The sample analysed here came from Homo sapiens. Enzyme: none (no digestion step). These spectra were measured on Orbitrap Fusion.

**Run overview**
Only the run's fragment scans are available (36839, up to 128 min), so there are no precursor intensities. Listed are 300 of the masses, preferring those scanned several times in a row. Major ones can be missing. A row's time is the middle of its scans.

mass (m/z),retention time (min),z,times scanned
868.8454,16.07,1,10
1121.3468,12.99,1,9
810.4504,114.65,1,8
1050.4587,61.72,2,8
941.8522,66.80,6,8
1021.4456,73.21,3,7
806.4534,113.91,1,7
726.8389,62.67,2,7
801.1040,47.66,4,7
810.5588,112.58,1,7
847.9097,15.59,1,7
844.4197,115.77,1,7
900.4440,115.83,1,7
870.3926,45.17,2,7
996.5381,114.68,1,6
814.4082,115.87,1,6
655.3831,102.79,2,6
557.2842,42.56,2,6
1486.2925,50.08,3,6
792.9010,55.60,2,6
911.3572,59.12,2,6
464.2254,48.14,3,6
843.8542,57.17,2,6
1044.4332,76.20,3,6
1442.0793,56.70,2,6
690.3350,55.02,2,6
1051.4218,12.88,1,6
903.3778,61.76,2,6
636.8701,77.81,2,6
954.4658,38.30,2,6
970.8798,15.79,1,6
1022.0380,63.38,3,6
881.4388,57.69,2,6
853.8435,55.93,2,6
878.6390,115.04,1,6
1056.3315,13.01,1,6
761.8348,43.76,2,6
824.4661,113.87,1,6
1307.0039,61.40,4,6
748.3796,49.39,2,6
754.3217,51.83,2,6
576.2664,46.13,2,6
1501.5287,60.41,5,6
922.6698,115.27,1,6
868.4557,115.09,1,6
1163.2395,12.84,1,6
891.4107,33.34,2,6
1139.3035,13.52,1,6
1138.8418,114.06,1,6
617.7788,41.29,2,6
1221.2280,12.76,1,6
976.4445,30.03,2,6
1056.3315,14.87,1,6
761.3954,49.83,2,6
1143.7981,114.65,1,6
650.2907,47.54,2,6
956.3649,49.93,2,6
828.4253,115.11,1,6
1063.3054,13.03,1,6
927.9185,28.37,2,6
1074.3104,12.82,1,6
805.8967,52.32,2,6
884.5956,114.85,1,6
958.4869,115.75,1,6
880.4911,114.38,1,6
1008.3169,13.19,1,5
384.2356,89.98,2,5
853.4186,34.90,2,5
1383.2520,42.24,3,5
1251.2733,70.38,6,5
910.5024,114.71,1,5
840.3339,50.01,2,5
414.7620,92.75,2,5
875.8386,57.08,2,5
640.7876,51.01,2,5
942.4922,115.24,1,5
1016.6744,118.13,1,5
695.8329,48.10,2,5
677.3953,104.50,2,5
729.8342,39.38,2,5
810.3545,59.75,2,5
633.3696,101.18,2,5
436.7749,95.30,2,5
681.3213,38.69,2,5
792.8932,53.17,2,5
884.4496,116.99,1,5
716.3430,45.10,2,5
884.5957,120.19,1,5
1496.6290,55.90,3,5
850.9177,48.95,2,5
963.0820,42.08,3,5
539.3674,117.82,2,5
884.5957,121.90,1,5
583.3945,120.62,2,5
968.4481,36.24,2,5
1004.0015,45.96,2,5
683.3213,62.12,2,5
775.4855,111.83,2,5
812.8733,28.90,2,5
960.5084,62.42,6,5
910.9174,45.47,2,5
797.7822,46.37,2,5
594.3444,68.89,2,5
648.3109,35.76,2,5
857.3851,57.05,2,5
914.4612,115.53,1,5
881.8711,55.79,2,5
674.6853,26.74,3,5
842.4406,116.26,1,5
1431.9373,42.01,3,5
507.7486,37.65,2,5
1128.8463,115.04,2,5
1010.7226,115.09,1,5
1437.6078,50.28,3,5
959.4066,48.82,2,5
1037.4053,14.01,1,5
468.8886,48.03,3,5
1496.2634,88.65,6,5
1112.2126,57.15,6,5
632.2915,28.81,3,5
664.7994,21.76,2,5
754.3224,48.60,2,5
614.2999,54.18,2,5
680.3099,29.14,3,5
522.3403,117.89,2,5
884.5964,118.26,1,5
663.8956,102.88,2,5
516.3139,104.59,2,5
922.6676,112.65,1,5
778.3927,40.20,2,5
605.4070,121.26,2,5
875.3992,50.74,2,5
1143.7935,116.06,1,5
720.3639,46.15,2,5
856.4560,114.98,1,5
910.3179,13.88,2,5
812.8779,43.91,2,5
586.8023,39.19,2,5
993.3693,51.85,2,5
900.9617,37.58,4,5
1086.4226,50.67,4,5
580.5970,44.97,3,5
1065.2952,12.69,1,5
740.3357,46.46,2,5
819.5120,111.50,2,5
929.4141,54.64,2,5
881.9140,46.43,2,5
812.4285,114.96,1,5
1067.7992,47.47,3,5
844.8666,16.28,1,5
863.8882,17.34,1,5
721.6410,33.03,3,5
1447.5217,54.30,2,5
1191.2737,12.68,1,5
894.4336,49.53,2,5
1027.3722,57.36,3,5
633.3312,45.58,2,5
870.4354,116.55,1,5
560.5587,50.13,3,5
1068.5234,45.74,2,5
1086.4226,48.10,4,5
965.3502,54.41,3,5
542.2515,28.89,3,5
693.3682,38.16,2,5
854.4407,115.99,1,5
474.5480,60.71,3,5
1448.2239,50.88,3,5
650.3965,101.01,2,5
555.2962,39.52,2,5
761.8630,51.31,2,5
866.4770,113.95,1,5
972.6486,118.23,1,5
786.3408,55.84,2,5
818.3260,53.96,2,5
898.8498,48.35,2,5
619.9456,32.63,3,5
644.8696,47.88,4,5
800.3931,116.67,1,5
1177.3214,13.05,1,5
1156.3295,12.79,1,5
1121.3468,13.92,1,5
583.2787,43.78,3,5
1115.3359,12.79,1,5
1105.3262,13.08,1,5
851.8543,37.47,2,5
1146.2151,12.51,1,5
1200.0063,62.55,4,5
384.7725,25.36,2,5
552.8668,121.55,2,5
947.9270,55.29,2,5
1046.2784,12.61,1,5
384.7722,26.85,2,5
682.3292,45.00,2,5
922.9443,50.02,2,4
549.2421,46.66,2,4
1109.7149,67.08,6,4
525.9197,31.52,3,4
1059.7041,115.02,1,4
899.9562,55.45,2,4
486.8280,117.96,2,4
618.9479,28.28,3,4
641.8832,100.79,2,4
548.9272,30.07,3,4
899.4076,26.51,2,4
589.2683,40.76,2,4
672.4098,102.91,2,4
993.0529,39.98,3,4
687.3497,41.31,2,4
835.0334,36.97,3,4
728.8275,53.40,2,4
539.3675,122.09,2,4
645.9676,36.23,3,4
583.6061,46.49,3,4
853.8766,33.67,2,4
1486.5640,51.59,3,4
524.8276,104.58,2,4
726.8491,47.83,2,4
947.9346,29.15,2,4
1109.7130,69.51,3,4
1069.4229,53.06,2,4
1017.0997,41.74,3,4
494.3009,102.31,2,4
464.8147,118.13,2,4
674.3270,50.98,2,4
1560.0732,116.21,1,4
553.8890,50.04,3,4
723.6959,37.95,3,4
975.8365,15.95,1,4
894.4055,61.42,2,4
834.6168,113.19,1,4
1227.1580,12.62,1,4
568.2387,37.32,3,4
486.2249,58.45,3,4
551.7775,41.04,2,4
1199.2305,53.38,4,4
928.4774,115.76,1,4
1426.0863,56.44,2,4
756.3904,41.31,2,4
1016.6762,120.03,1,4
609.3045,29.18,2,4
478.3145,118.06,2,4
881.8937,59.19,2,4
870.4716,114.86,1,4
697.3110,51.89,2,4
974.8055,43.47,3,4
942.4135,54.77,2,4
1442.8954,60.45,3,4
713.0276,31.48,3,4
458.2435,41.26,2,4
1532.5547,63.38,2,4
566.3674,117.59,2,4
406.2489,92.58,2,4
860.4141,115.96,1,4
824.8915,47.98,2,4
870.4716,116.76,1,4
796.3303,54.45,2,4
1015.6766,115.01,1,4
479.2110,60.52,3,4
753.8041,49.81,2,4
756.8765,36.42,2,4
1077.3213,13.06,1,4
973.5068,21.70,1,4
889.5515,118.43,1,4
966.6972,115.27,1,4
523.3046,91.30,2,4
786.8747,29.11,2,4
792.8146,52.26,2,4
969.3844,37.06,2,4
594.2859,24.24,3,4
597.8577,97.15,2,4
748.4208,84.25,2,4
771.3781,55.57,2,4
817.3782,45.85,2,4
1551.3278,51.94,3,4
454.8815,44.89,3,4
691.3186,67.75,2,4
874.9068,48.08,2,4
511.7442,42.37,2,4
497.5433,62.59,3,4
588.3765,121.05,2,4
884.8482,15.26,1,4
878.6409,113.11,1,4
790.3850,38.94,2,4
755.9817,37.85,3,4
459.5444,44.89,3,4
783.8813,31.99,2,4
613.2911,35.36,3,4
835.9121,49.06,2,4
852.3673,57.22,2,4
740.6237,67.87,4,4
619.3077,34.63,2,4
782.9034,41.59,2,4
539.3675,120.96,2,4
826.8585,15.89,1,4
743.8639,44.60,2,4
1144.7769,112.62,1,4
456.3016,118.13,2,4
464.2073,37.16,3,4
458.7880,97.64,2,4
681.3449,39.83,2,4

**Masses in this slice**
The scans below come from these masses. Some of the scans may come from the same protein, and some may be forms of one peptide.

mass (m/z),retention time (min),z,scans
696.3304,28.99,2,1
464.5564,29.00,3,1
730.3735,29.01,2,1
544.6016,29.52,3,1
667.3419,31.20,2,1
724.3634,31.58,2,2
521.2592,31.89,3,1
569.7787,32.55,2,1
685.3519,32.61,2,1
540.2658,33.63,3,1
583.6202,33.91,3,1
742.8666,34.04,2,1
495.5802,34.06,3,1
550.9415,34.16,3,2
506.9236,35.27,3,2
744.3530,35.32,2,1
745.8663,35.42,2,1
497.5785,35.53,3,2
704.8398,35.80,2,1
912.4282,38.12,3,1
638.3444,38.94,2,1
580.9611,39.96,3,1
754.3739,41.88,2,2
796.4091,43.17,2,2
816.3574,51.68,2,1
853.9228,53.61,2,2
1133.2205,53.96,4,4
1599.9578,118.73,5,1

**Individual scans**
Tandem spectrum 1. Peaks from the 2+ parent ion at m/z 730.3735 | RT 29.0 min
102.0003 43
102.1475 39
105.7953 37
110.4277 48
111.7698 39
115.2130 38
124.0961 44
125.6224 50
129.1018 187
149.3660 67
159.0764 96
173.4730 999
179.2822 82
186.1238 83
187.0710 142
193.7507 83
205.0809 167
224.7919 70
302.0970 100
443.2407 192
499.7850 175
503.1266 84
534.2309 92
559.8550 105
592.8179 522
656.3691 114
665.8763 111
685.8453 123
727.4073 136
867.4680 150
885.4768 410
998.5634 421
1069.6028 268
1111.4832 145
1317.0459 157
Plausible peptides:
1. GKKAEAAASALADADA, probability 99%
Protein: Charged multivesicular body protein 2a (CHMP2A, O43633)
Peak annotations:
102.0003 43 none
102.1475 39 none
105.7953 37 none
110.4277 48 none
111.7698 39 none
115.2130 38 none
124.0961 44 none
125.6224 50 none
129.1018 187 none
149.3660 67 none
159.0764 96 int AS
173.4730 999 none
179.2822 82 none
186.1238 83 b2
187.0710 142 y2-H2O
193.7507 83 none
205.0809 167 y2
224.7919 70 none
302.0970 100 int DAD
443.2407 192 b10(2+)
499.7850 175 b11(2+)
503.1266 84 none
534.2309 92 none
559.8550 105 none
592.8179 522 b13(2+)
656.3691 114 b7
665.8763 111 none
685.8453 123 b15(2+)
727.4073 136 b8
867.4680 150 b10-H2O
885.4768 410 b10
998.5634 421 b11
1069.6028 268 b12
1111.4832 145 none
1317.0459 157 none

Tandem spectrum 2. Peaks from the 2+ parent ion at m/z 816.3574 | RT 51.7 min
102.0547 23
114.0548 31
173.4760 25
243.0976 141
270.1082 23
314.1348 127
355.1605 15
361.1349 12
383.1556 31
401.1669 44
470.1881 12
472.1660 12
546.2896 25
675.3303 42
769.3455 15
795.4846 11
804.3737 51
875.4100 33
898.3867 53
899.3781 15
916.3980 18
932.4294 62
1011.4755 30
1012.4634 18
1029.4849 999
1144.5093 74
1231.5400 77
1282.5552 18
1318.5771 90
Plausible peptides:
1. [Acetyl]-AEASSDPGAEEREEL, probability 99%
Protein: Lymphocyte-specific protein 1 (LSP1, P33241)
Peak annotations:
102.0547 23 imm E
114.0548 31 b1
173.4760 25 none
243.0976 141 b2
270.1082 23 int DPG
314.1348 127 b3
355.1605 15 int PGAE
361.1349 12 int ASSD
383.1556 31 b4-H2O
401.1669 44 b4
470.1881 12 b5-H2O
472.1660 12 none
546.2896 25 y4
675.3303 42 y5
769.3455 15 none
795.4846 11 none
804.3737 51 y6
875.4100 33 y7
898.3867 53 none
899.3781 15 none
916.3980 18 none
932.4294 62 y8
1011.4755 30 y9-H2O
1012.4634 18 y9-NH3
1029.4849 999 y9
1144.5093 74 y10
1231.5400 77 y11
1282.5552 18 none
1318.5771 90 y12

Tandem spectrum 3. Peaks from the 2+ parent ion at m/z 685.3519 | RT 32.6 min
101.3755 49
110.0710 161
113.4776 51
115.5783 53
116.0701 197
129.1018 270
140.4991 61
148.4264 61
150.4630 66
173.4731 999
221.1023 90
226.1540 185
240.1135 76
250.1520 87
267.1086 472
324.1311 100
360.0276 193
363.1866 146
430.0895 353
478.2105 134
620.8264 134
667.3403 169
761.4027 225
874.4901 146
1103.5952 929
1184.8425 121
Plausible peptides:
1. EHGATLAVIDSEK, probability 99%
Protein: Early activation antigen CD69 (CD69, Q07108)
Peak annotations:
101.3755 49 none
110.0710 161 imm H
113.4776 51 none
115.5783 53 none
116.0701 197 none
129.1018 270 y1-H2O
140.4991 61 none
148.4264 61 none
150.4630 66 none
173.4731 999 none
221.1023 90 none
226.1540 185 none
240.1135 76 none
250.1520 87 none
267.1086 472 b2
324.1311 100 b3
360.0276 193 none
363.1866 146 y3
430.0895 353 none
478.2105 134 y4
620.8264 134 y12(2+)
667.3403 169 none
761.4027 225 y7
874.4901 146 y8
1103.5952 929 y11
1184.8425 121 none

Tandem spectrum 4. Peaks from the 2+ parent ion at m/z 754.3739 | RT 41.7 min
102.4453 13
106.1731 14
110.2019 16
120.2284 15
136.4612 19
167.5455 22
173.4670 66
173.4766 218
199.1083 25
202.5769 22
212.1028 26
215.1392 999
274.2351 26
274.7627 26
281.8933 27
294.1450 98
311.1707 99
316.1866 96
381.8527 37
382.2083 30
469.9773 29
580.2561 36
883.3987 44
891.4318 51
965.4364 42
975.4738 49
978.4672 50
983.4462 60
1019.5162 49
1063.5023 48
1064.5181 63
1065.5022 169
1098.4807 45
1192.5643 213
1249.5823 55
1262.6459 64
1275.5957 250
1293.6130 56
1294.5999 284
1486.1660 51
Plausible peptides:
1. NPVASLGHSEAETPV, probability 90%
Protein: Sodium/myo-inositol cotransporter (SLC5A3, P53794)
Peak annotations:
102.4453 13 none
106.1731 14 none
110.2019 16 none
120.2284 15 none
136.4612 19 none
167.5455 22 none
173.4670 66 none
173.4766 218 none
199.1083 25 int TP
202.5769 22 none
212.1028 26 b2
215.1392 999 y2
274.2351 26 none
274.7627 26 none
281.8933 27 none
294.1450 98 b3-NH3
311.1707 99 b3
316.1866 96 y3
381.8527 37 none
382.2083 30 b4
469.9773 29 none
580.2561 36 none
883.3987 44 none
891.4318 51 none
965.4364 42 none
975.4738 49 none
978.4672 50 none
983.4462 60 none
1019.5162 49 none
1063.5023 48 none
1064.5181 63 none
1065.5022 169 none
1098.4807 45 none
1192.5643 213 b12
1249.5823 55 none
1262.6459 64 none
1275.5957 250 b13-H2O
1293.6130 56 b13
1294.5999 284 none
1486.1660 51 none

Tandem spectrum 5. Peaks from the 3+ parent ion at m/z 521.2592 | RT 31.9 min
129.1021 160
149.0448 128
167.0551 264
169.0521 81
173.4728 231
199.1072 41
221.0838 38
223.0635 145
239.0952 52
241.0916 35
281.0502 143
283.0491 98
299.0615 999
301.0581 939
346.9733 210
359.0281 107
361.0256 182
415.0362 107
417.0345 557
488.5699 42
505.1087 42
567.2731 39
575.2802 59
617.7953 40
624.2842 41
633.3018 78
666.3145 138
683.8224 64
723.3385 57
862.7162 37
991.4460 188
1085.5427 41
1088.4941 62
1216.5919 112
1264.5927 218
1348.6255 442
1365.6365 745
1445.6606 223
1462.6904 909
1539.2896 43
Plausible peptides:
1. VPTDEARAFAEKNN, probability 90%
Protein: Ras-related protein Rab-11B (RAB11B, Q15907)
Peak annotations:
129.1021 160 none
149.0448 128 none
167.0551 264 none
169.0521 81 none
173.4728 231 none
199.1072 41 none
221.0838 38 none
223.0635 145 none
239.0952 52 none
241.0916 35 none
281.0502 143 none
283.0491 98 none
299.0615 999 none
301.0581 939 none
346.9733 210 none
359.0281 107 none
361.0256 182 none
415.0362 107 none
417.0345 557 none
488.5699 42 none
505.1087 42 none
567.2731 39 none
575.2802 59 y5
617.7953 40 none
624.2842 41 y11-NH3(2+)
633.3018 78 none
666.3145 138 none
683.8224 64 none
723.3385 57 y13-NH3(2+)
862.7162 37 none
991.4460 188 none
1085.5427 41 none
1088.4941 62 none
1216.5919 112 none
1264.5927 218 y11
1348.6255 442 y12-NH3
1365.6365 745 y12
1445.6606 223 y13-NH3
1462.6904 909 y13
1539.2896 43 none

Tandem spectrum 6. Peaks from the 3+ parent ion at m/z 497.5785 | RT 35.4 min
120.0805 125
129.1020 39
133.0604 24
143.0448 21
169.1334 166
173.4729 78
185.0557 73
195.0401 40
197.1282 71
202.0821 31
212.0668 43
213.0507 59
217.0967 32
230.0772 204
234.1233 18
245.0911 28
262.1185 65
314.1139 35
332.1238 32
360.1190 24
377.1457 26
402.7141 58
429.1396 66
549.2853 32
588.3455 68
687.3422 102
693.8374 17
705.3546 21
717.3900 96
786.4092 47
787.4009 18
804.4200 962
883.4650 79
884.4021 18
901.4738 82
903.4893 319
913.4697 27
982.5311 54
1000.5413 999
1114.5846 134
Plausible peptides:
1. DNFNPVSEERGKV, probability 99%
Protein: Cation-dependent mannose-6-phosphate receptor (M6PR, P20645)
Peak annotations:
120.0805 125 imm F
129.1020 39 none
133.0604 24 none
143.0448 21 none
169.1334 166 int PV-CO
173.4729 78 none
185.0557 73 none
195.0401 40 none
197.1282 71 int PV
202.0821 31 a2
212.0668 43 b2-H2O
213.0507 59 b2-NH3
217.0967 32 none
230.0772 204 b2
234.1233 18 int NF-CO
245.0911 28 none
262.1185 65 int NF
314.1139 35 none
332.1238 32 none
360.1190 24 b3-NH3
377.1457 26 b3
402.7141 58 y7(2+)
429.1396 66 none
549.2853 32 y10-NH3(2+)
588.3455 68 y5
687.3422 102 none
693.8374 17 none
705.3546 21 none
717.3900 96 y6
786.4092 47 y7-H2O
787.4009 18 y7-NH3
804.4200 962 y7
883.4650 79 none
884.4021 18 none
901.4738 82 none
903.4893 319 y8
913.4697 27 none
982.5311 54 y9-H2O
1000.5413 999 y9
1114.5846 134 y10

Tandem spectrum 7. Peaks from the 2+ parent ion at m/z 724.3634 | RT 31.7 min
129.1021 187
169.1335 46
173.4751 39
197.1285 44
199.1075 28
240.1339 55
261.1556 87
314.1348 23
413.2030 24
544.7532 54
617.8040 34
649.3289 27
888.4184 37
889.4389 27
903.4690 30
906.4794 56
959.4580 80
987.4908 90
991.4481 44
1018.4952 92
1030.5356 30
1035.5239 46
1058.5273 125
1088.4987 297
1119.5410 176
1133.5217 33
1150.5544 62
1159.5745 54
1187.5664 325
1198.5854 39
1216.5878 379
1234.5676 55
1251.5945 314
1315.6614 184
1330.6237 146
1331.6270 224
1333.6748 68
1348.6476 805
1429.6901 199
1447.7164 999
Relative to scan 5, the neutral mass is about 114.04 Da lighter. Shifted by that mass: scan 5's y11 to 1150.5544 (y10 here), y12 to 1251.5945 (y11 here), y13 to 1348.6476 (y12 here).
Plausible peptides:
1. VPTDEARAFAEKN, probability 99%
Protein: Ras-related protein Rab-11B (RAB11B, Q15907) (or a close relative)
Peak annotations:
129.1021 187 none
169.1335 46 a2
173.4751 39 none
197.1285 44 b2
199.1075 28 int PT
240.1339 55 none
261.1556 87 y2
314.1348 23 int PTD
413.2030 24 b4
544.7532 54 none
617.8040 34 none
649.3289 27 b12-H2O(2+)
888.4184 37 none
889.4389 27 none
903.4690 30 none
906.4794 56 y8
959.4580 80 none
987.4908 90 b9
991.4481 44 none
1018.4952 92 y9-NH3
1030.5356 30 a10
1035.5239 46 y9
1058.5273 125 b10
1088.4987 297 none
1119.5410 176 none
1133.5217 33 y10-NH3
1150.5544 62 y10
1159.5745 54 a11
1187.5664 325 b11
1198.5854 39 none
1216.5878 379 none
1234.5676 55 y11-NH3
1251.5945 314 y11
1315.6614 184 b12
1330.6237 146 none
1331.6270 224 y12-NH3
1333.6748 68 none
1348.6476 805 y12
1429.6901 199 none
1447.7164 999 p

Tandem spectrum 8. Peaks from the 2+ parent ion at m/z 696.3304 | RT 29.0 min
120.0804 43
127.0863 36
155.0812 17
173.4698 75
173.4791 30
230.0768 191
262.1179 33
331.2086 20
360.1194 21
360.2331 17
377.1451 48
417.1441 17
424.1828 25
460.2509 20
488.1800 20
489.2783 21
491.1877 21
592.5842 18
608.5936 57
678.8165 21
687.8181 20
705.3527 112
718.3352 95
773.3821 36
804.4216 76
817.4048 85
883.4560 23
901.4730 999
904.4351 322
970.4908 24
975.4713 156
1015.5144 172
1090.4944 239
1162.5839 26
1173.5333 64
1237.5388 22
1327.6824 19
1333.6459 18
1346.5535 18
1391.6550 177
Against scan 6, the neutral mass is about 99.07 Da lighter. The peaks in common include that scan's b2 and b3. Shifted by that mass: that scan's y5 to 489.2783 (y4 here), y7 to 705.3527 (y6 here), y8 to 804.4216 (y7 here), y9 to 901.4730 (y8 here), y10 to 1015.5144 (y9 here).
Plausible peptides:
1. DNFNPVSEERGK, probability 99%
Protein: Cation-dependent mannose-6-phosphate receptor (M6PR, P20645)
Peak annotations:
120.0804 43 imm F
127.0863 36 none
155.0812 17 none
173.4698 75 none
173.4791 30 none
230.0768 191 b2
262.1179 33 int NF
331.2086 20 none
360.1194 21 b3-NH3
360.2331 17 y3
377.1451 48 b3
417.1441 17 none
424.1828 25 none
460.2509 20 none
488.1800 20 none
489.2783 21 y4
491.1877 21 b4
592.5842 18 none
608.5936 57 none
678.8165 21 none
687.8181 20 p-NH3(2+)
705.3527 112 y6
718.3352 95 none
773.3821 36 none
804.4216 76 y7
817.4048 85 none
883.4560 23 y8-H2O
901.4730 999 y8
904.4351 322 none
970.4908 24 none
975.4713 156 none
1015.5144 172 y9
1090.4944 239 none
1162.5839 26 y10
1173.5333 64 none
1237.5388 22 none
1327.6824 19 none
1333.6459 18 none
1346.5535 18 none
1391.6550 177 p
Further peaks fit a co-eluting peptide: GPM[Oxidation]DASVEEEGVR/2 at m/z 696.31, with 155.0812 -> b2, 331.2086 -> y3, 417.1441 -> b4, 460.2509 -> y4, 488.1800 -> b5, 718.3352 -> y6, 817.4048 -> y7, 904.4351 -> y8, 975.4713 -> y9, 1090.4944 -> y10, 1237.5388 -> y11

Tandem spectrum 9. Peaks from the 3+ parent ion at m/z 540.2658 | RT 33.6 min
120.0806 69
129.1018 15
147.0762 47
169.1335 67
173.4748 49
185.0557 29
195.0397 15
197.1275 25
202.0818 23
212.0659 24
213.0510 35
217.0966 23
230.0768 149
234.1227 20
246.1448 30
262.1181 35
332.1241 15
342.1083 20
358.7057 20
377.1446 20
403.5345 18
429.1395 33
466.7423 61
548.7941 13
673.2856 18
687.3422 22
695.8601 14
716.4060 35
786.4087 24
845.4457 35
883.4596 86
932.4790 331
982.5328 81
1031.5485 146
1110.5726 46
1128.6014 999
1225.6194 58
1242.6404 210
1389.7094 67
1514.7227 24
Compared with scan 6, the neutral mass is about 128.06 Da heavier. Recurring here: scan 6's b2 and b3. Moved by the same mass, divided by the ion's charge: that scan's y5 to 716.4060 (y6 here), y6 to 845.4457 (y7 here), y7 to 932.4790 (y8 here), y7(2+) to 466.7423 (y8(2+) here), y8 to 1031.5485 (y9 here).
Plausible peptides:
1. DNFNPVSEERGKVQ, probability 99%
Protein: Cation-dependent mannose-6-phosphate receptor (M6PR, P20645)
Peak annotations:
120.0806 69 imm F
129.1018 15 none
147.0762 47 y1
169.1335 67 int PV-CO
173.4748 49 none
185.0557 29 none
195.0397 15 none
197.1275 25 int PV
202.0818 23 a2
212.0659 24 b2-H2O
213.0510 35 b2-NH3
217.0966 23 none
230.0768 149 b2
234.1227 20 int NF-CO
246.1448 30 y2
262.1181 35 int NF
332.1241 15 none
342.1083 20 none
358.7057 20 y6(2+)
377.1446 20 b3
403.5345 18 none
429.1395 33 none
466.7423 61 y8(2+)
548.7941 13 none
673.2856 18 none
687.3422 22 none
695.8601 14 none
716.4060 35 y6
786.4087 24 none
845.4457 35 y7
883.4596 86 none
932.4790 331 y8
982.5328 81 none
1031.5485 146 y9
1110.5726 46 none
1128.6014 999 y10
1225.6194 58 y11-NH3
1242.6404 210 y11
1389.7094 67 y12
1514.7227 24 none

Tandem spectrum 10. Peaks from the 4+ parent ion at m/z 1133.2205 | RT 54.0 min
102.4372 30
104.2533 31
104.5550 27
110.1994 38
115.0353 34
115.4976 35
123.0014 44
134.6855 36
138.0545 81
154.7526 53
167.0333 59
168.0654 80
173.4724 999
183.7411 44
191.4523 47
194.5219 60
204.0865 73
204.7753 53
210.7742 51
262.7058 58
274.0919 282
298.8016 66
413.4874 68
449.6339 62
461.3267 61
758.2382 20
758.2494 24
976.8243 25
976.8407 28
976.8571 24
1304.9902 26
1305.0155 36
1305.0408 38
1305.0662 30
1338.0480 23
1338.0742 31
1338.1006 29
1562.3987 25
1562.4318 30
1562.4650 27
Plausible peptides: no peptide assigned

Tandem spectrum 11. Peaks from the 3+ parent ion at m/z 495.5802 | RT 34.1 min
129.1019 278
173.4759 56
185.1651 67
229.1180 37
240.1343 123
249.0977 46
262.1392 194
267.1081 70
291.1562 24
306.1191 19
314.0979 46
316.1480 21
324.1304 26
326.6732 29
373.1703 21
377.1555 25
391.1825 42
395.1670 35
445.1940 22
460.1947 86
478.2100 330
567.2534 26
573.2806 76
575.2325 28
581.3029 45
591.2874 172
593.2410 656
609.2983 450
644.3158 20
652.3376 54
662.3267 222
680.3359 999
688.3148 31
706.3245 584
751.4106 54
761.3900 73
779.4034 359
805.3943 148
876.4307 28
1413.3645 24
Against scan 3, the neutral mass is about 115.03 Da heavier. The peaks in common include that scan's b2 and b3. Shifted by that mass: scan 3's y3 to 478.2100 (y4 here), y4 to 593.2410 (y5 here), y7 to 876.4307 (y8 here).
Plausible peptides:
1. EHGATLAVIDSEKD, probability 99%
Protein: Early activation antigen CD69 (CD69, Q07108)
Peak annotations:
129.1019 278 none
173.4759 56 none
185.1651 67 none
229.1180 37 int ID
240.1343 123 none
249.0977 46 b2-H2O
262.1392 194 y2
267.1081 70 b2
291.1562 24 none
306.1191 19 b3-H2O
314.0979 46 none
316.1480 21 int IDS
324.1304 26 b3
326.6732 29 none
373.1703 21 y3-H2O
377.1555 25 b4-H2O
391.1825 42 y3
395.1670 35 b4
445.1940 22 int IDSE
460.1947 86 none
478.2100 330 y4
567.2534 26 none
573.2806 76 none
575.2325 28 y5-H2O
581.3029 45 y11(2+)
591.2874 172 b6-H2O
593.2410 656 y5
609.2983 450 b6
644.3158 20 none
652.3376 54 a7
662.3267 222 b7-H2O
680.3359 999 b7
688.3148 31 y6-H2O
706.3245 584 y6
751.4106 54 a8
761.3900 73 b8-H2O
779.4034 359 b8
805.3943 148 y7
876.4307 28 y8
1413.3645 24 none

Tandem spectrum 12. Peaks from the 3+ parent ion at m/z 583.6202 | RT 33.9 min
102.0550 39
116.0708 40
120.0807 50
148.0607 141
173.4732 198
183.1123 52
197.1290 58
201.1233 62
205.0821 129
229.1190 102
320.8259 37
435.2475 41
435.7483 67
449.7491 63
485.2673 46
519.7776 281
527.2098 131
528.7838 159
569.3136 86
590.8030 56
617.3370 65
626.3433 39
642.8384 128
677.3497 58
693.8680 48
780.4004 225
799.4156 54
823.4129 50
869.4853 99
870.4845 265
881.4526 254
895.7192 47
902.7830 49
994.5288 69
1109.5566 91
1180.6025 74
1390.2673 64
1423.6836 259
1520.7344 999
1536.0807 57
Plausible peptides:
1. IDPDQADITYEGRQK, probability 99%
Protein: Golgi-associated PDZ and coiled-coil motif-containing protein (GOPC, Q9HD26)
Peak annotations:
102.0550 39 imm E
116.0708 40 none
120.0807 50 none
148.0607 141 none
173.4732 198 none
183.1123 52 none
197.1290 58 none
201.1233 62 a2
205.0821 129 none
229.1190 102 b2
320.8259 37 none
435.2475 41 none
435.7483 67 none
449.7491 63 none
485.2673 46 none
519.7776 281 none
527.2098 131 int PDQAD
528.7838 159 none
569.3136 86 none
590.8030 56 y10(2+)
617.3370 65 y5
626.3433 39 none
642.8384 128 none
677.3497 58 none
693.8680 48 none
780.4004 225 y6
799.4156 54 none
823.4129 50 none
869.4853 99 none
870.4845 265 none
881.4526 254 y7
895.7192 47 none
902.7830 49 none
994.5288 69 y8
1109.5566 91 y9
1180.6025 74 y10
1390.2673 64 none
1423.6836 259 y12
1520.7344 999 y13
1536.0807 57 none

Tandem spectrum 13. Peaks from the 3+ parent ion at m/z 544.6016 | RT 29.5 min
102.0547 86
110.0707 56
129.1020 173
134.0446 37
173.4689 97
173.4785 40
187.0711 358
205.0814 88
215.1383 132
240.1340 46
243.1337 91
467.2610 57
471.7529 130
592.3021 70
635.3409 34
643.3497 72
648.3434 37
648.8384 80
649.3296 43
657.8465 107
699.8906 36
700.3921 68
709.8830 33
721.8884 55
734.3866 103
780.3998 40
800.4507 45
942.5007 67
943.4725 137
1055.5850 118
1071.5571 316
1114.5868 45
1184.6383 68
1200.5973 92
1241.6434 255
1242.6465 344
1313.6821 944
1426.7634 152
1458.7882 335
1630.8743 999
Plausible peptides:
1. GGKKAEAAASALADADAD, probability 90%
Protein: Charged multivesicular body protein 2a (CHMP2A, O43633)
Peak annotations:
102.0547 86 imm E
110.0707 56 none
129.1020 173 none
134.0446 37 y1
173.4689 97 none
173.4785 40 none
187.0711 358 y2-H2O
205.0814 88 y2
215.1383 132 none
240.1340 46 none
243.1337 91 none
467.2610 57 none
471.7529 130 b11(2+)
592.3021 70 none
635.3409 34 none
643.3497 72 none
648.3434 37 none
648.8384 80 none
649.3296 43 none
657.8465 107 none
699.8906 36 none
700.3921 68 none
709.8830 33 none
721.8884 55 none
734.3866 103 none
780.3998 40 none
800.4507 45 none
942.5007 67 b11
943.4725 137 none
1055.5850 118 b12
1071.5571 316 none
1114.5868 45 none
1184.6383 68 none
1200.5973 92 none
1241.6434 255 b14
1242.6465 344 b14 M+1
1313.6821 944 none
1426.7634 152 none
1458.7882 335 none
1630.8743 999 none

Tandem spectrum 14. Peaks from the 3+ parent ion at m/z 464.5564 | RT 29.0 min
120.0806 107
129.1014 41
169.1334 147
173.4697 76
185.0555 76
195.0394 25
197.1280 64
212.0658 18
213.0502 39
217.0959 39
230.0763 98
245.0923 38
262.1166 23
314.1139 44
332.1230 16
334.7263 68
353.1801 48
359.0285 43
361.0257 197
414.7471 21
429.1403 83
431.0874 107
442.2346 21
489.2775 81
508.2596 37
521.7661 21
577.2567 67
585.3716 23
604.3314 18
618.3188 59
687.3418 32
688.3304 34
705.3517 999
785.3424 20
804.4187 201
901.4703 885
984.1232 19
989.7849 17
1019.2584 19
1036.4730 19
The same neutral mass as scan 8, at another charge and at about the same time. Shared peaks include that scan's b2, y4, y6, y7 and y8.
Plausible peptides:
1. DNFNPVSEERGK, probability 99%
Protein: Cation-dependent mannose-6-phosphate receptor (M6PR, P20645)
Peak annotations:
120.0806 107 imm F
129.1014 41 y1-H2O
169.1334 147 int PV-CO
173.4697 76 none
185.0555 76 none
195.0394 25 none
197.1280 64 int PV
212.0658 18 b2-H2O
213.0502 39 b2-NH3
217.0959 39 none
230.0763 98 b2
245.0923 38 none
262.1166 23 int NF
314.1139 44 none
332.1230 16 none
334.7263 68 none
353.1801 48 y6(2+)
359.0285 43 none
361.0257 197 none
414.7471 21 none
429.1403 83 none
431.0874 107 none
442.2346 21 y8-H2O(2+)
489.2775 81 y4
508.2596 37 y9(2+)
521.7661 21 none
577.2567 67 none
585.3716 23 none
604.3314 18 none
618.3188 59 y5
687.3418 32 y6-H2O
688.3304 34 y6-NH3
705.3517 999 y6
785.3424 20 none
804.4187 201 y7
901.4703 885 y8
984.1232 19 none
989.7849 17 none
1019.2584 19 none
1036.4730 19 none

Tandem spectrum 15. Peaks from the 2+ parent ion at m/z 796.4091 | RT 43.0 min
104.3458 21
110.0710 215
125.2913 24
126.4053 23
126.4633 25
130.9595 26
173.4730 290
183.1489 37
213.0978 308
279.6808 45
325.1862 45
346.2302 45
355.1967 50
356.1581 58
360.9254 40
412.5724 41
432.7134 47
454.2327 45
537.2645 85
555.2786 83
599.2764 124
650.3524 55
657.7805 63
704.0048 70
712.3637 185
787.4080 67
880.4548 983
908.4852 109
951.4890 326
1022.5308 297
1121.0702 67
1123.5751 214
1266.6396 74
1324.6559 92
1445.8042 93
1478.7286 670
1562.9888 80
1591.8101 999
Plausible peptides:
1. LPGSNTAAPVQETLHG, probability 99%
Protein: Tumor necrosis factor receptor superfamily member 5 (CD40, P25942)
Peak annotations:
104.3458 21 none
110.0710 215 imm H
125.2913 24 none
126.4053 23 none
126.4633 25 none
130.9595 26 none
173.4730 290 none
183.1489 37 a2
213.0978 308 y2
279.6808 45 none
325.1862 45 int PVQ
346.2302 45 none
355.1967 50 b4
356.1581 58 int PGSN
360.9254 40 none
412.5724 41 none
432.7134 47 none
454.2327 45 int PVQE
537.2645 85 none
555.2786 83 int PVQET
599.2764 124 none
650.3524 55 none
657.7805 63 none
704.0048 70 none
712.3637 185 b8
787.4080 67 p-H2O(2+)
880.4548 983 y8
908.4852 109 b10
951.4890 326 y9
1022.5308 297 y10
1121.0702 67 none
1123.5751 214 y11
1266.6396 74 b13
1324.6559 92 y13
1445.8042 93 none
1478.7286 670 y15
1562.9888 80 none
1591.8101 999 p

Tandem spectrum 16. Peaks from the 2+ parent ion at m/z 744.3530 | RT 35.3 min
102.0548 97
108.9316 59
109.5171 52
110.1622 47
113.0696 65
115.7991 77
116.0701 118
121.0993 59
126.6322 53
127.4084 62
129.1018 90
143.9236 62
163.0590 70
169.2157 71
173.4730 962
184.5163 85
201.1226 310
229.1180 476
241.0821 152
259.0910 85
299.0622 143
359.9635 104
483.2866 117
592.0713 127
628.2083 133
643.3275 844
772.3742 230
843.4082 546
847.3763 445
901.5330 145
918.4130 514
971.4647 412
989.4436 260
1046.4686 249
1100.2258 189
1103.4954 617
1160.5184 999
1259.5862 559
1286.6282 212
Plausible peptides:
1. VEVGGGAAGERELDE, probability 99%
Protein: E3 ubiquitin ligase RNF121 (RNF121, Q9H920)
Peak annotations:
102.0548 97 imm E
108.9316 59 none
109.5171 52 none
110.1622 47 none
113.0696 65 none
115.7991 77 none
116.0701 118 none
121.0993 59 none
126.6322 53 none
127.4084 62 none
129.1018 90 none
143.9236 62 none
163.0590 70 none
169.2157 71 none
173.4730 962 none
184.5163 85 none
201.1226 310 a2
229.1180 476 b2
241.0821 152 none
259.0910 85 none
299.0622 143 none
359.9635 104 none
483.2866 117 none
592.0713 127 none
628.2083 133 none
643.3275 844 none
772.3742 230 none
843.4082 546 none
847.3763 445 y7
901.5330 145 none
918.4130 514 y8
971.4647 412 none
989.4436 260 y9
1046.4686 249 y10
1100.2258 189 none
1103.4954 617 y11
1160.5184 999 y12
1259.5862 559 y13
1286.6282 212 none

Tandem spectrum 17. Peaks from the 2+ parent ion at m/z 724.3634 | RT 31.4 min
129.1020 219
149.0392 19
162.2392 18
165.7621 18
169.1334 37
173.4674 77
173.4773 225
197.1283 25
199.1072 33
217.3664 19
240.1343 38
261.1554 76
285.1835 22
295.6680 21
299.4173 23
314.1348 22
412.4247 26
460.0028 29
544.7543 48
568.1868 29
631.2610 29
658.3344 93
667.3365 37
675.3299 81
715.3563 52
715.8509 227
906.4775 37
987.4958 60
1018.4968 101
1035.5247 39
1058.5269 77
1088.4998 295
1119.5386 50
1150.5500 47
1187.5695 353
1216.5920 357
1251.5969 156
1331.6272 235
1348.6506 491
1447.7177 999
The same precursor as scan 7 and at about the same time. Recurring here: scan 7's b10, b11, y2, y8, y9, y10, y11 and y12.
Plausible peptides:
1. VPTDEARAFAEKN, probability 99%
Protein: Ras-related protein Rab-11B (RAB11B, Q15907) (or a close relative)
Peak annotations:
129.1020 219 none
149.0392 19 none
162.2392 18 none
165.7621 18 none
169.1334 37 a2
173.4674 77 none
173.4773 225 none
197.1283 25 b2
199.1072 33 int PT
217.3664 19 none
240.1343 38 none
261.1554 76 y2
285.1835 22 none
295.6680 21 none
299.4173 23 none
314.1348 22 int PTD
412.4247 26 none
460.0028 29 none
544.7543 48 none
568.1868 29 none
631.2610 29 none
658.3344 93 b12(2+)
667.3365 37 none
675.3299 81 none
715.3563 52 p-H2O(2+)
715.8509 227 p-NH3(2+)
906.4775 37 y8
987.4958 60 b9
1018.4968 101 y9-NH3
1035.5247 39 y9
1058.5269 77 b10
1088.4998 295 none
1119.5386 50 none
1150.5500 47 y10
1187.5695 353 b11
1216.5920 357 none
1251.5969 156 y11
1331.6272 235 y12-NH3
1348.6506 491 y12
1447.7177 999 p

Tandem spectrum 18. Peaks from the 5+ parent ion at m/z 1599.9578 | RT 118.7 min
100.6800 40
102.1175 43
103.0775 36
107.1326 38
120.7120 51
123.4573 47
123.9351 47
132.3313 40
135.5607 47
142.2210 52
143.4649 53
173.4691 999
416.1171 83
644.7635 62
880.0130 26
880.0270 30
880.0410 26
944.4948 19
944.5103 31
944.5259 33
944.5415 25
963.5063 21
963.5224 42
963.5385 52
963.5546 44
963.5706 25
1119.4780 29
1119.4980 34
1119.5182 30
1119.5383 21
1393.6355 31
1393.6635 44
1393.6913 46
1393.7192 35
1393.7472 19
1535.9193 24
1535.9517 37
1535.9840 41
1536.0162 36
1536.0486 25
Plausible peptides: no peptide assigned

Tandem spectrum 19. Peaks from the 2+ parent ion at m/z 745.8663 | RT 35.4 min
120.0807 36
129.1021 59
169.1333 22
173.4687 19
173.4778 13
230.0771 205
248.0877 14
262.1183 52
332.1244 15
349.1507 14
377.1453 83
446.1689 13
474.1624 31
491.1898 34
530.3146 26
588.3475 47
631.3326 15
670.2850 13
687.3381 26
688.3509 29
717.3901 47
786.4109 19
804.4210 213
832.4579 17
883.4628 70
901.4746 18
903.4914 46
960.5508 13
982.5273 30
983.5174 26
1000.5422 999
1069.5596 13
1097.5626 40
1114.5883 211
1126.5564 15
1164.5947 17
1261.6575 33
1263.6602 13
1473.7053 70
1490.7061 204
Same neutral mass as scan 6, at another charge and at about the same time. The peaks in common include scan 6's b2, b3, y5, y6, y7, y8, y9 and y10.
Plausible peptides:
1. DNFNPVSEERGKV, probability 99%
Protein: Cation-dependent mannose-6-phosphate receptor (M6PR, P20645)
Peak annotations:
120.0807 36 imm F
129.1021 59 none
169.1333 22 none
173.4687 19 none
173.4778 13 none
230.0771 205 b2
248.0877 14 none
262.1183 52 int NF
332.1244 15 none
349.1507 14 a3
377.1453 83 b3
446.1689 13 none
474.1624 31 b4-NH3
491.1898 34 b4
530.3146 26 none
588.3475 47 y5
631.3326 15 y11(2+)
670.2850 13 b6-NH3
687.3381 26 none
688.3509 29 y12(2+)
717.3901 47 y6
786.4109 19 y7-H2O
804.4210 213 y7
832.4579 17 none
883.4628 70 none
901.4746 18 none
903.4914 46 y8
960.5508 13 none
982.5273 30 y9-H2O
983.5174 26 y9-NH3
1000.5422 999 y9
1069.5596 13 none
1097.5626 40 y10-NH3
1114.5883 211 y10
1126.5564 15 none
1164.5947 17 none
1261.6575 33 y11
1263.6602 13 none
1473.7053 70 none
1490.7061 204 none
Further peaks fit a co-eluting peptide: KVVFEQTKVIADN/2 at m/z 745.92, with 248.0877 -> y2, 832.4579 -> b7, 960.5508 -> b8, 1164.5947 -> y10, 1263.6602 -> y11

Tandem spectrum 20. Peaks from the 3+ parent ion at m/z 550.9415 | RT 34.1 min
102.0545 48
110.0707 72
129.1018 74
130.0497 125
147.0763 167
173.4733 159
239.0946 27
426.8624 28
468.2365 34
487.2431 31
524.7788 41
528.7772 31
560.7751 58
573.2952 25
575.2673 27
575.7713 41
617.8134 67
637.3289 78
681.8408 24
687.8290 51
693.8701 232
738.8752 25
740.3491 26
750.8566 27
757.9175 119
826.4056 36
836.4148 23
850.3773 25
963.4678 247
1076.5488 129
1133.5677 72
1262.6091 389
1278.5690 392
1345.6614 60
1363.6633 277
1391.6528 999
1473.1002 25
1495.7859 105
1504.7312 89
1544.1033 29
Plausible peptides:
1. LPEDRSQHLGEELQ, probability 99%
Protein: ATP-binding cassette sub-family C member 4 (ABCC4, O15439)
Peak annotations:
102.0545 48 imm E
110.0707 72 imm H
129.1018 74 none
130.0497 125 y1-NH3
147.0763 167 y1
173.4733 159 none
239.0946 27 none
426.8624 28 none
468.2365 34 y8-H2O(2+)
487.2431 31 none
524.7788 41 none
528.7772 31 none
560.7751 58 none
573.2952 25 none
575.2673 27 y5
575.7713 41 none
617.8134 67 none
637.3289 78 none
681.8408 24 none
687.8290 51 none
693.8701 232 none
738.8752 25 none
740.3491 26 none
750.8566 27 none
757.9175 119 none
826.4056 36 b7
836.4148 23 none
850.3773 25 none
963.4678 247 b8
1076.5488 129 b9
1133.5677 72 b10
1262.6091 389 b11
1278.5690 392 none
1345.6614 60 none
1363.6633 277 a12
1391.6528 999 b12
1473.1002 25 none
1495.7859 105 none
1504.7312 89 b13
1544.1033 29 none

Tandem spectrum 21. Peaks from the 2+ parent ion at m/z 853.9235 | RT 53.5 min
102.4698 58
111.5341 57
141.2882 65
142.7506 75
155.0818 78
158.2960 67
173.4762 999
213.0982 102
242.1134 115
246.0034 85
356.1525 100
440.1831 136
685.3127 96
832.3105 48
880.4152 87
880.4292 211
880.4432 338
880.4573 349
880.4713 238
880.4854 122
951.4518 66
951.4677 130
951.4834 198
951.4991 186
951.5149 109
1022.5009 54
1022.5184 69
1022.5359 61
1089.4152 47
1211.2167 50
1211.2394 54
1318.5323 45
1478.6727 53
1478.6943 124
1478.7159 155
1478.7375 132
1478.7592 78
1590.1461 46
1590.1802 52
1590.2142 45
Relative to scan 15, the neutral mass is about 115.03 Da heavier. Shared peaks include that scan's y2, y8, y9, y10 and y15.
Plausible peptides:
1. DLPGSNTAAPVQETLHG, probability 90%
Protein: Tumor necrosis factor receptor superfamily member 5 (CD40, P25942)
Peak annotations:
102.4698 58 none
111.5341 57 none
141.2882 65 none
142.7506 75 none
155.0818 78 none
158.2960 67 none
173.4762 999 none
213.0982 102 y2
242.1134 115 none
246.0034 85 none
356.1525 100 none
440.1831 136 none
685.3127 96 b7
832.3105 48 none
880.4152 87 none
880.4292 211 none
880.4432 338 none
880.4573 349 y8
880.4713 238 none
880.4854 122 none
951.4518 66 none
951.4677 130 none
951.4834 198 y9
951.4991 186 none
951.5149 109 none
1022.5009 54 none
1022.5184 69 y10
1022.5359 61 none
1089.4152 47 none
1211.2167 50 none
1211.2394 54 none
1318.5323 45 none
1478.6727 53 none
1478.6943 124 none
1478.7159 155 y15
1478.7375 132 none
1478.7592 78 none
1590.1461 46 none
1590.1802 52 none
1590.2142 45 none

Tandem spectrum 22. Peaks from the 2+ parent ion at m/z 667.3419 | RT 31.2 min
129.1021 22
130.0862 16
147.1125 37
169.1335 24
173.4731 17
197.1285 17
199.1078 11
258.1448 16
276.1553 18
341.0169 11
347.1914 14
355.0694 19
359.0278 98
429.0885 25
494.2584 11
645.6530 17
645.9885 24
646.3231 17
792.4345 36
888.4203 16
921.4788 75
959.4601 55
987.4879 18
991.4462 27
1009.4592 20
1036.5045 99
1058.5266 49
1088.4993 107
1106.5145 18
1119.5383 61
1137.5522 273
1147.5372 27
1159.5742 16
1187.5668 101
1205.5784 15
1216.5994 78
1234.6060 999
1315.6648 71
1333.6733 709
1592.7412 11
Against scan 7, the neutral mass is about 114.04 Da lighter. The peaks in common include that scan's b2, b9, b10 and b11. Moved by the same mass: that scan's y2 to 147.1125 (y1 here), y8 to 792.4345 (y7 here), y9 to 921.4788 (y8 here), y10 to 1036.5045 (y9 here), y11 to 1137.5522 (y10 here).
Plausible peptides:
1. VPTDEARAFAEK, probability 99%
Protein: Ras-related protein Rab-11B (RAB11B, Q15907) (or a close relative)
Peak annotations:
129.1021 22 y1-H2O
130.0862 16 y1-NH3
147.1125 37 y1
169.1335 24 a2
173.4731 17 none
197.1285 17 b2
199.1078 11 int PT
258.1448 16 y2-H2O
276.1553 18 y2
341.0169 11 none
347.1914 14 y3
355.0694 19 none
359.0278 98 none
429.0885 25 none
494.2584 11 y4
645.6530 17 none
645.9885 24 none
646.3231 17 none
792.4345 36 y7
888.4203 16 none
921.4788 75 y8
959.4601 55 none
987.4879 18 b9
991.4462 27 none
1009.4592 20 none
1036.5045 99 y9
1058.5266 49 b10
1088.4993 107 none
1106.5145 18 none
1119.5383 61 y10-H2O
1137.5522 273 y10
1147.5372 27 none
1159.5742 16 a11
1187.5668 101 b11
1205.5784 15 none
1216.5994 78 y11-H2O
1234.6060 999 y11
1315.6648 71 none
1333.6733 709 p
1592.7412 11 none

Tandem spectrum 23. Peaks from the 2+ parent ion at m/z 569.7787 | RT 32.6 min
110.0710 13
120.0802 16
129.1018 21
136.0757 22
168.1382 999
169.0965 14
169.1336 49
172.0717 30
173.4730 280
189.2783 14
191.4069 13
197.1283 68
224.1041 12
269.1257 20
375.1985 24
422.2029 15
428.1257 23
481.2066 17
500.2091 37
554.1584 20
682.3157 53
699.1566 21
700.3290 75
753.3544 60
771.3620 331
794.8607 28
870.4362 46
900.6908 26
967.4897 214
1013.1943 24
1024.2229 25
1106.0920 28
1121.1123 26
Plausible peptides:
1. GNPVASLGHSEA, probability 90%
Protein: Sodium/myo-inositol cotransporter (SLC5A3, P53794)
Peak annotations:
110.0710 13 imm H
120.0802 16 none
129.1018 21 none
136.0757 22 none
168.1382 999 none
169.0965 14 none
169.1336 49 none
172.0717 30 b2
173.4730 280 none
189.2783 14 none
191.4069 13 none
197.1283 68 none
224.1041 12 none
269.1257 20 b3
375.1985 24 none
422.2029 15 b5-NH3
428.1257 23 none
481.2066 17 none
500.2091 37 y5
554.1584 20 none
682.3157 53 y7-H2O
699.1566 21 none
700.3290 75 y7
753.3544 60 y8-H2O
771.3620 331 y8
794.8607 28 none
870.4362 46 y9
900.6908 26 none
967.4897 214 y10
1013.1943 24 none
1024.2229 25 none
1106.0920 28 none
1121.1123 26 none

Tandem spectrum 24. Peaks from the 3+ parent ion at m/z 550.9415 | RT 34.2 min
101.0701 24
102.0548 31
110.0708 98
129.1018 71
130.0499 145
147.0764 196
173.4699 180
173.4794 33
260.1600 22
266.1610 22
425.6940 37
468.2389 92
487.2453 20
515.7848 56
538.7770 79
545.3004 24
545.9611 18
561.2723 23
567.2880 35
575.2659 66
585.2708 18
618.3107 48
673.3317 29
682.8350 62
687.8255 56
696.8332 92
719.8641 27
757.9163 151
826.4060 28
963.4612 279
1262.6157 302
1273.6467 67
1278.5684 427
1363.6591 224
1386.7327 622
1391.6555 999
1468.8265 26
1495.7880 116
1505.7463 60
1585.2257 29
Same precursor as scan 20 and at about the same time. The peaks in common include scan 20's b7, b8, b11, b12, y1 and y5.
Plausible peptides:
1. LPEDRSQHLGEELQ, probability 99%
Protein: ATP-binding cassette sub-family C member 4 (ABCC4, O15439)
Peak annotations:
101.0701 24 imm Q
102.0548 31 imm E
110.0708 98 imm H
129.1018 71 none
130.0499 145 y1-NH3
147.0764 196 y1
173.4699 180 none
173.4794 33 none
260.1600 22 y2
266.1610 22 none
425.6940 37 none
468.2389 92 none
487.2453 20 none
515.7848 56 none
538.7770 79 b9(2+)
545.3004 24 none
545.9611 18 none
561.2723 23 none
567.2880 35 b10(2+)
575.2659 66 y5
585.2708 18 none
618.3107 48 none
673.3317 29 none
682.8350 62 none
687.8255 56 none
696.8332 92 none
719.8641 27 none
757.9163 151 none
826.4060 28 b7
963.4612 279 b8
1262.6157 302 b11
1273.6467 67 none
1278.5684 427 none
1363.6591 224 a12
1386.7327 622 none
1391.6555 999 b12
1468.8265 26 none
1495.7880 116 none
1505.7463 60 none
1585.2257 29 none

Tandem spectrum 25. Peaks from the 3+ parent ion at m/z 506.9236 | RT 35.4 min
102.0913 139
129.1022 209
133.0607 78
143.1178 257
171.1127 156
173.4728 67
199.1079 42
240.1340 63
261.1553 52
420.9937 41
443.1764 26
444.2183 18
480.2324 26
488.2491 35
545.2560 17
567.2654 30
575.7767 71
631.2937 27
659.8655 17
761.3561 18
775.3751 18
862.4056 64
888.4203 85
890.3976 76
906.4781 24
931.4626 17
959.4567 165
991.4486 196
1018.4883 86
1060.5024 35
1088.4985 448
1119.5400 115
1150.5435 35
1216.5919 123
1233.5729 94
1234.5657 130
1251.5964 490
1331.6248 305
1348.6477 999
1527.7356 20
Against scan 7, the neutral mass is about 71.04 Da heavier. Shared peaks include that scan's y2, y8, y10, y11 and y12.
Plausible peptides:
1. AVPTDEARAFAEKN, probability 90%
Protein: Ras-related protein Rab-11B (RAB11B, Q15907) (or a close relative)
Peak annotations:
102.0913 139 none
129.1022 209 none
133.0607 78 y1
143.1178 257 a2
171.1127 156 b2
173.4728 67 none
199.1079 42 int PT
240.1340 63 none
261.1553 52 y2
420.9937 41 none
443.1764 26 int PTDE
444.2183 18 none
480.2324 26 none
488.2491 35 none
545.2560 17 none
567.2654 30 y10-NH3(2+)
575.7767 71 y10(2+)
631.2937 27 none
659.8655 17 none
761.3561 18 none
775.3751 18 none
862.4056 64 none
888.4203 85 none
890.3976 76 none
906.4781 24 y8
931.4626 17 none
959.4567 165 none
991.4486 196 none
1018.4883 86 y9-NH3
1060.5024 35 none
1088.4985 448 none
1119.5400 115 none
1150.5435 35 y10
1216.5919 123 none
1233.5729 94 none
1234.5657 130 y11-NH3
1251.5964 490 y11
1331.6248 305 y12-NH3
1348.6477 999 y12
1527.7356 20 none

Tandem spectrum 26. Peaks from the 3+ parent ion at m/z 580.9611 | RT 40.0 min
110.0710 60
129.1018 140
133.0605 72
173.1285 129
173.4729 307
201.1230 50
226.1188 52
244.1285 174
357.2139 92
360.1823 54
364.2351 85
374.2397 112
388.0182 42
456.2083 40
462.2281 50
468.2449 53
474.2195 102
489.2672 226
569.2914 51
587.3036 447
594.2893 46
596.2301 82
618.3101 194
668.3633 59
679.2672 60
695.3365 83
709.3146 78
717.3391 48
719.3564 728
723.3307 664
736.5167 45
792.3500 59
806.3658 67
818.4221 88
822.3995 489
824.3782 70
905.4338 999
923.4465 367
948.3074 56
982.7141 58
Plausible peptides:
1. ILHDDEVTVTEDKIN, probability 99%
Protein: Large ribosomal subunit protein P1 (RPLP1, P05386)
Peak annotations:
110.0710 60 imm H
129.1018 140 none
133.0605 72 y1
173.1285 129 int VT-CO
173.4729 307 none
201.1230 50 int VT
226.1188 52 none
244.1285 174 int DK
357.2139 92 y3-NH3
360.1823 54 y6(2+)
364.2351 85 b3
374.2397 112 y3
388.0182 42 none
456.2083 40 none
462.2281 50 b8(2+)
468.2449 53 none
474.2195 102 int TEDK
489.2672 226 y4
569.2914 51 none
587.3036 447 none
594.2893 46 b5
596.2301 82 none
618.3101 194 y5
668.3633 59 none
679.2672 60 none
695.3365 83 a6
709.3146 78 none
717.3391 48 none
719.3564 728 y6
723.3307 664 b6
736.5167 45 none
792.3500 59 none
806.3658 67 none
818.4221 88 y7
822.3995 489 b7
824.3782 70 none
905.4338 999 b8-H2O
923.4465 367 b8
948.3074 56 none
982.7141 58 none

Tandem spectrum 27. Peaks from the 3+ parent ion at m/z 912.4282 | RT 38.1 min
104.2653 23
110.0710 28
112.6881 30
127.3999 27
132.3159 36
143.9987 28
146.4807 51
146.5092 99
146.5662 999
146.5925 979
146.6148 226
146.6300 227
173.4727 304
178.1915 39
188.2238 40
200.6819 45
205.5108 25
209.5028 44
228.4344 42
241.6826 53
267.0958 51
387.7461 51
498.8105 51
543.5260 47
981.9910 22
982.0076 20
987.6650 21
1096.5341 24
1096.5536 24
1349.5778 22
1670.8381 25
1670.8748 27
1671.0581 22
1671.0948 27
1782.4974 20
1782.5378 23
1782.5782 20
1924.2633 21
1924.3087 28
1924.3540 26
Plausible peptides: no confident match

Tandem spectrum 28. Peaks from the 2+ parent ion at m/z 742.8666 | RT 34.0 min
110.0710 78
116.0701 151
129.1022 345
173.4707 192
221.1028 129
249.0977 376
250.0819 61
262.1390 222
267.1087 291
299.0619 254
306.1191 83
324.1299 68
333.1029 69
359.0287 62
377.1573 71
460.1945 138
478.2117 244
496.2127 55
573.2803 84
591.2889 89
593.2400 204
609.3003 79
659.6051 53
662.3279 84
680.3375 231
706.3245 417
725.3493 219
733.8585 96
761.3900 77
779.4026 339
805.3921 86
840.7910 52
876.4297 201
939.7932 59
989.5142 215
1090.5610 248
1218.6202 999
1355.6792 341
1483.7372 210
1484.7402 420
Same neutral mass as scan 11, in a different charge state and at about the same time. Recurring here: that scan's b7, b8, y2, y4, y5, y6, y7 and y8.
Plausible peptides:
1. EHGATLAVIDSEKD, probability 99%
Protein: Early activation antigen CD69 (CD69, Q07108)
Peak annotations:
110.0710 78 imm H
116.0701 151 none
129.1022 345 none
173.4707 192 none
221.1028 129 none
249.0977 376 b2-H2O
250.0819 61 none
262.1390 222 y2
267.1087 291 b2
299.0619 254 none
306.1191 83 b3-H2O
324.1299 68 b3
333.1029 69 none
359.0287 62 none
377.1573 71 b4-H2O
460.1945 138 none
478.2117 244 y4
496.2127 55 b5
573.2803 84 none
591.2889 89 b6-H2O
593.2400 204 y5
609.3003 79 b6
659.6051 53 none
662.3279 84 b7-H2O
680.3375 231 b7
706.3245 417 y6
725.3493 219 none
733.8585 96 p-H2O(2+)
761.3900 77 b8-H2O
779.4026 339 b8
805.3921 86 y7
840.7910 52 none
876.4297 201 y8
939.7932 59 none
989.5142 215 y9
1090.5610 248 y10
1218.6202 999 y12
1355.6792 341 y13
1483.7372 210 none
1484.7402 420 none

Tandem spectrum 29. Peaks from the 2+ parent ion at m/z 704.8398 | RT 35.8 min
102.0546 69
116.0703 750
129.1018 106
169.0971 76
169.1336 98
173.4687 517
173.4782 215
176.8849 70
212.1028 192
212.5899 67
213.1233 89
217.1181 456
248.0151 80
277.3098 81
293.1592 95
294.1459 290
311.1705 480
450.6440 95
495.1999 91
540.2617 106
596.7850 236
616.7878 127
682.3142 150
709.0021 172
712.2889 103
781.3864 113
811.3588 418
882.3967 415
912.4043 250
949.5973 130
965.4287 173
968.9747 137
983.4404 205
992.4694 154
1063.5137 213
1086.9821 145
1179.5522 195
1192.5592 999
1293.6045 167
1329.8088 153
Against scan 4, the neutral mass is about 99.07 Da lighter. The peaks in common include that scan's b2, b3, b12 and b13. Shifted by that mass: that scan's y2 to 116.0703 (y1 here), y3 to 217.1181 (y2 here).
Plausible peptides:
1. NPVASLGHSEAETP, probability 90%
Protein: Sodium/myo-inositol cotransporter (SLC5A3, P53794)
Peak annotations:
102.0546 69 imm E
116.0703 750 y1
129.1018 106 none
169.0971 76 none
169.1336 98 none
173.4687 517 none
173.4782 215 none
176.8849 70 none
212.1028 192 b2
212.5899 67 none
213.1233 89 none
217.1181 456 y2
248.0151 80 none
277.3098 81 none
293.1592 95 b3-H2O
294.1459 290 b3-NH3
311.1705 480 b3
450.6440 95 none
495.1999 91 none
540.2617 106 none
596.7850 236 b12(2+)
616.7878 127 none
682.3142 150 none
709.0021 172 none
712.2889 103 none
781.3864 113 none
811.3588 418 none
882.3967 415 none
912.4043 250 none
949.5973 130 none
965.4287 173 none
968.9747 137 none
983.4404 205 none
992.4694 154 b10
1063.5137 213 b11
1086.9821 145 none
1179.5522 195 y12-H2O
1192.5592 999 b12
1293.6045 167 b13
1329.8088 153 none

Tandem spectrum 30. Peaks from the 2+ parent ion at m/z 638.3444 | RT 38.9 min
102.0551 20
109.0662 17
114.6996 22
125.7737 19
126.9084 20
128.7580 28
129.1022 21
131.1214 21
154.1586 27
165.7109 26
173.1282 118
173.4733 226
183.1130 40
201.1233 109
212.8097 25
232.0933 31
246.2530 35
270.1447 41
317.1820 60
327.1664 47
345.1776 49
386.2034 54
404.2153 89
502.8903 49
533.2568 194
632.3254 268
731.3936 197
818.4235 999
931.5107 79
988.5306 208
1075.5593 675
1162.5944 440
Plausible peptides:
1. ISSGLSVVEQEK, probability 99%
Protein: Gamma-enolase (ENO2, P09104)
Peak annotations:
102.0551 20 imm E
109.0662 17 none
114.6996 22 none
125.7737 19 none
126.9084 20 none
128.7580 28 none
129.1022 21 y1-H2O
131.1214 21 none
154.1586 27 none
165.7109 26 none
173.1282 118 a2
173.4733 226 none
183.1130 40 b2-H2O
201.1233 109 b2
212.8097 25 none
232.0933 31 int SSG
246.2530 35 none
270.1447 41 b3-H2O
317.1820 60 a4
327.1664 47 b4-H2O
345.1776 49 b4
386.2034 54 y3-H2O
404.2153 89 y3
502.8903 49 none
533.2568 194 y4
632.3254 268 y5
731.3936 197 y6
818.4235 999 y7
931.5107 79 y8
988.5306 208 y9
1075.5593 675 y10
1162.5944 440 y11

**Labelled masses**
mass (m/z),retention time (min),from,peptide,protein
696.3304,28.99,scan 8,DNFNPVSEERGK,M6PR
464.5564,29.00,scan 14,DNFNPVSEERGK,M6PR
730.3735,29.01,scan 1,GKKAEAAASALADADA,CHMP2A
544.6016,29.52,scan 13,GGKKAEAAASALADADAD,CHMP2A
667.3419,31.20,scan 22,VPTDEARAFAEK,RAB11B (or a close relative)
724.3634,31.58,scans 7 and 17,VPTDEARAFAEKN,RAB11B (or a close relative)
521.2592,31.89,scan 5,VPTDEARAFAEKNN,RAB11B
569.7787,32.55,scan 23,GNPVASLGHSEA,SLC5A3
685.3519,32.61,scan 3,EHGATLAVIDSEK,CD69
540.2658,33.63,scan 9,DNFNPVSEERGKVQ,M6PR
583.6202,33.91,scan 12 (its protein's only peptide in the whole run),IDPDQADITYEGRQK,GOPC (rests on one peptide)
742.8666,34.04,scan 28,EHGATLAVIDSEKD,CD69
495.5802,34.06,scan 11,EHGATLAVIDSEKD,CD69
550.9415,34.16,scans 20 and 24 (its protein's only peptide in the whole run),LPEDRSQHLGEELQ,ABCC4 (rests on one peptide)
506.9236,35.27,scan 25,AVPTDEARAFAEKN,RAB11B (or a close relative)
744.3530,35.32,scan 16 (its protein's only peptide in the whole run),VEVGGGAAGERELDE,RNF121 (rests on one peptide)
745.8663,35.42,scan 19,DNFNPVSEERGKV,M6PR
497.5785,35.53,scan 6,DNFNPVSEERGKV,M6PR
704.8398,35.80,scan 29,NPVASLGHSEAETP,SLC5A3
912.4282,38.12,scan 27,no label,-
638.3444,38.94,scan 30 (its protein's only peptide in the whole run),ISSGLSVVEQEK,ENO2 (rests on one peptide)
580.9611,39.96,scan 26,ILHDDEVTVTEDKIN,RPLP1
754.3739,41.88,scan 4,NPVASLGHSEAETPV,SLC5A3
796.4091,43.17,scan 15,LPGSNTAAPVQETLHG,CD40
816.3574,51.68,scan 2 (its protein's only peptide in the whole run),[Acetyl]-AEASSDPGAEEREEL,LSP1 (rests on one peptide)
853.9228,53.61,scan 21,DLPGSNTAAPVQETLHG,CD40
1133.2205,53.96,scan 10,no label,-
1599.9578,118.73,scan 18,no label,-

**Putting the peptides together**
- Scans 1 and 13: 2 peptides of Charged multivesicular body protein 2a (CHMP2A, O43633). These scans cover residues 194-211 of its 222 residues.
- Scans 3, 11 and 28: 2 peptides of Early activation antigen CD69 (CD69, Q07108). These scans cover residues 115-128 of its 199 residues.
- Scans 4, 23 and 29: 3 peptides of Sodium/myo-inositol cotransporter (SLC5A3, P53794). These scans cover residues 613-628 of its 718 residues.
- Scans 5, 7, 17, 22 and 25: 4 peptides of Ras-related protein Rab-11B (RAB11B, Q15907). These scans cover residues 133-147 of its 218 residues. 3 of the peptides could also come from a close relative.
- Scans 6, 8, 9, 14 and 19: 3 peptides of Cation-dependent mannose-6-phosphate receptor (M6PR, P20645). These scans cover residues 152-165 of its 277 residues.
- Scans 15 and 21: 2 peptides of Tumor necrosis factor receptor superfamily member 5 (CD40, P25942). These scans cover residues 241-257 of its 277 residues.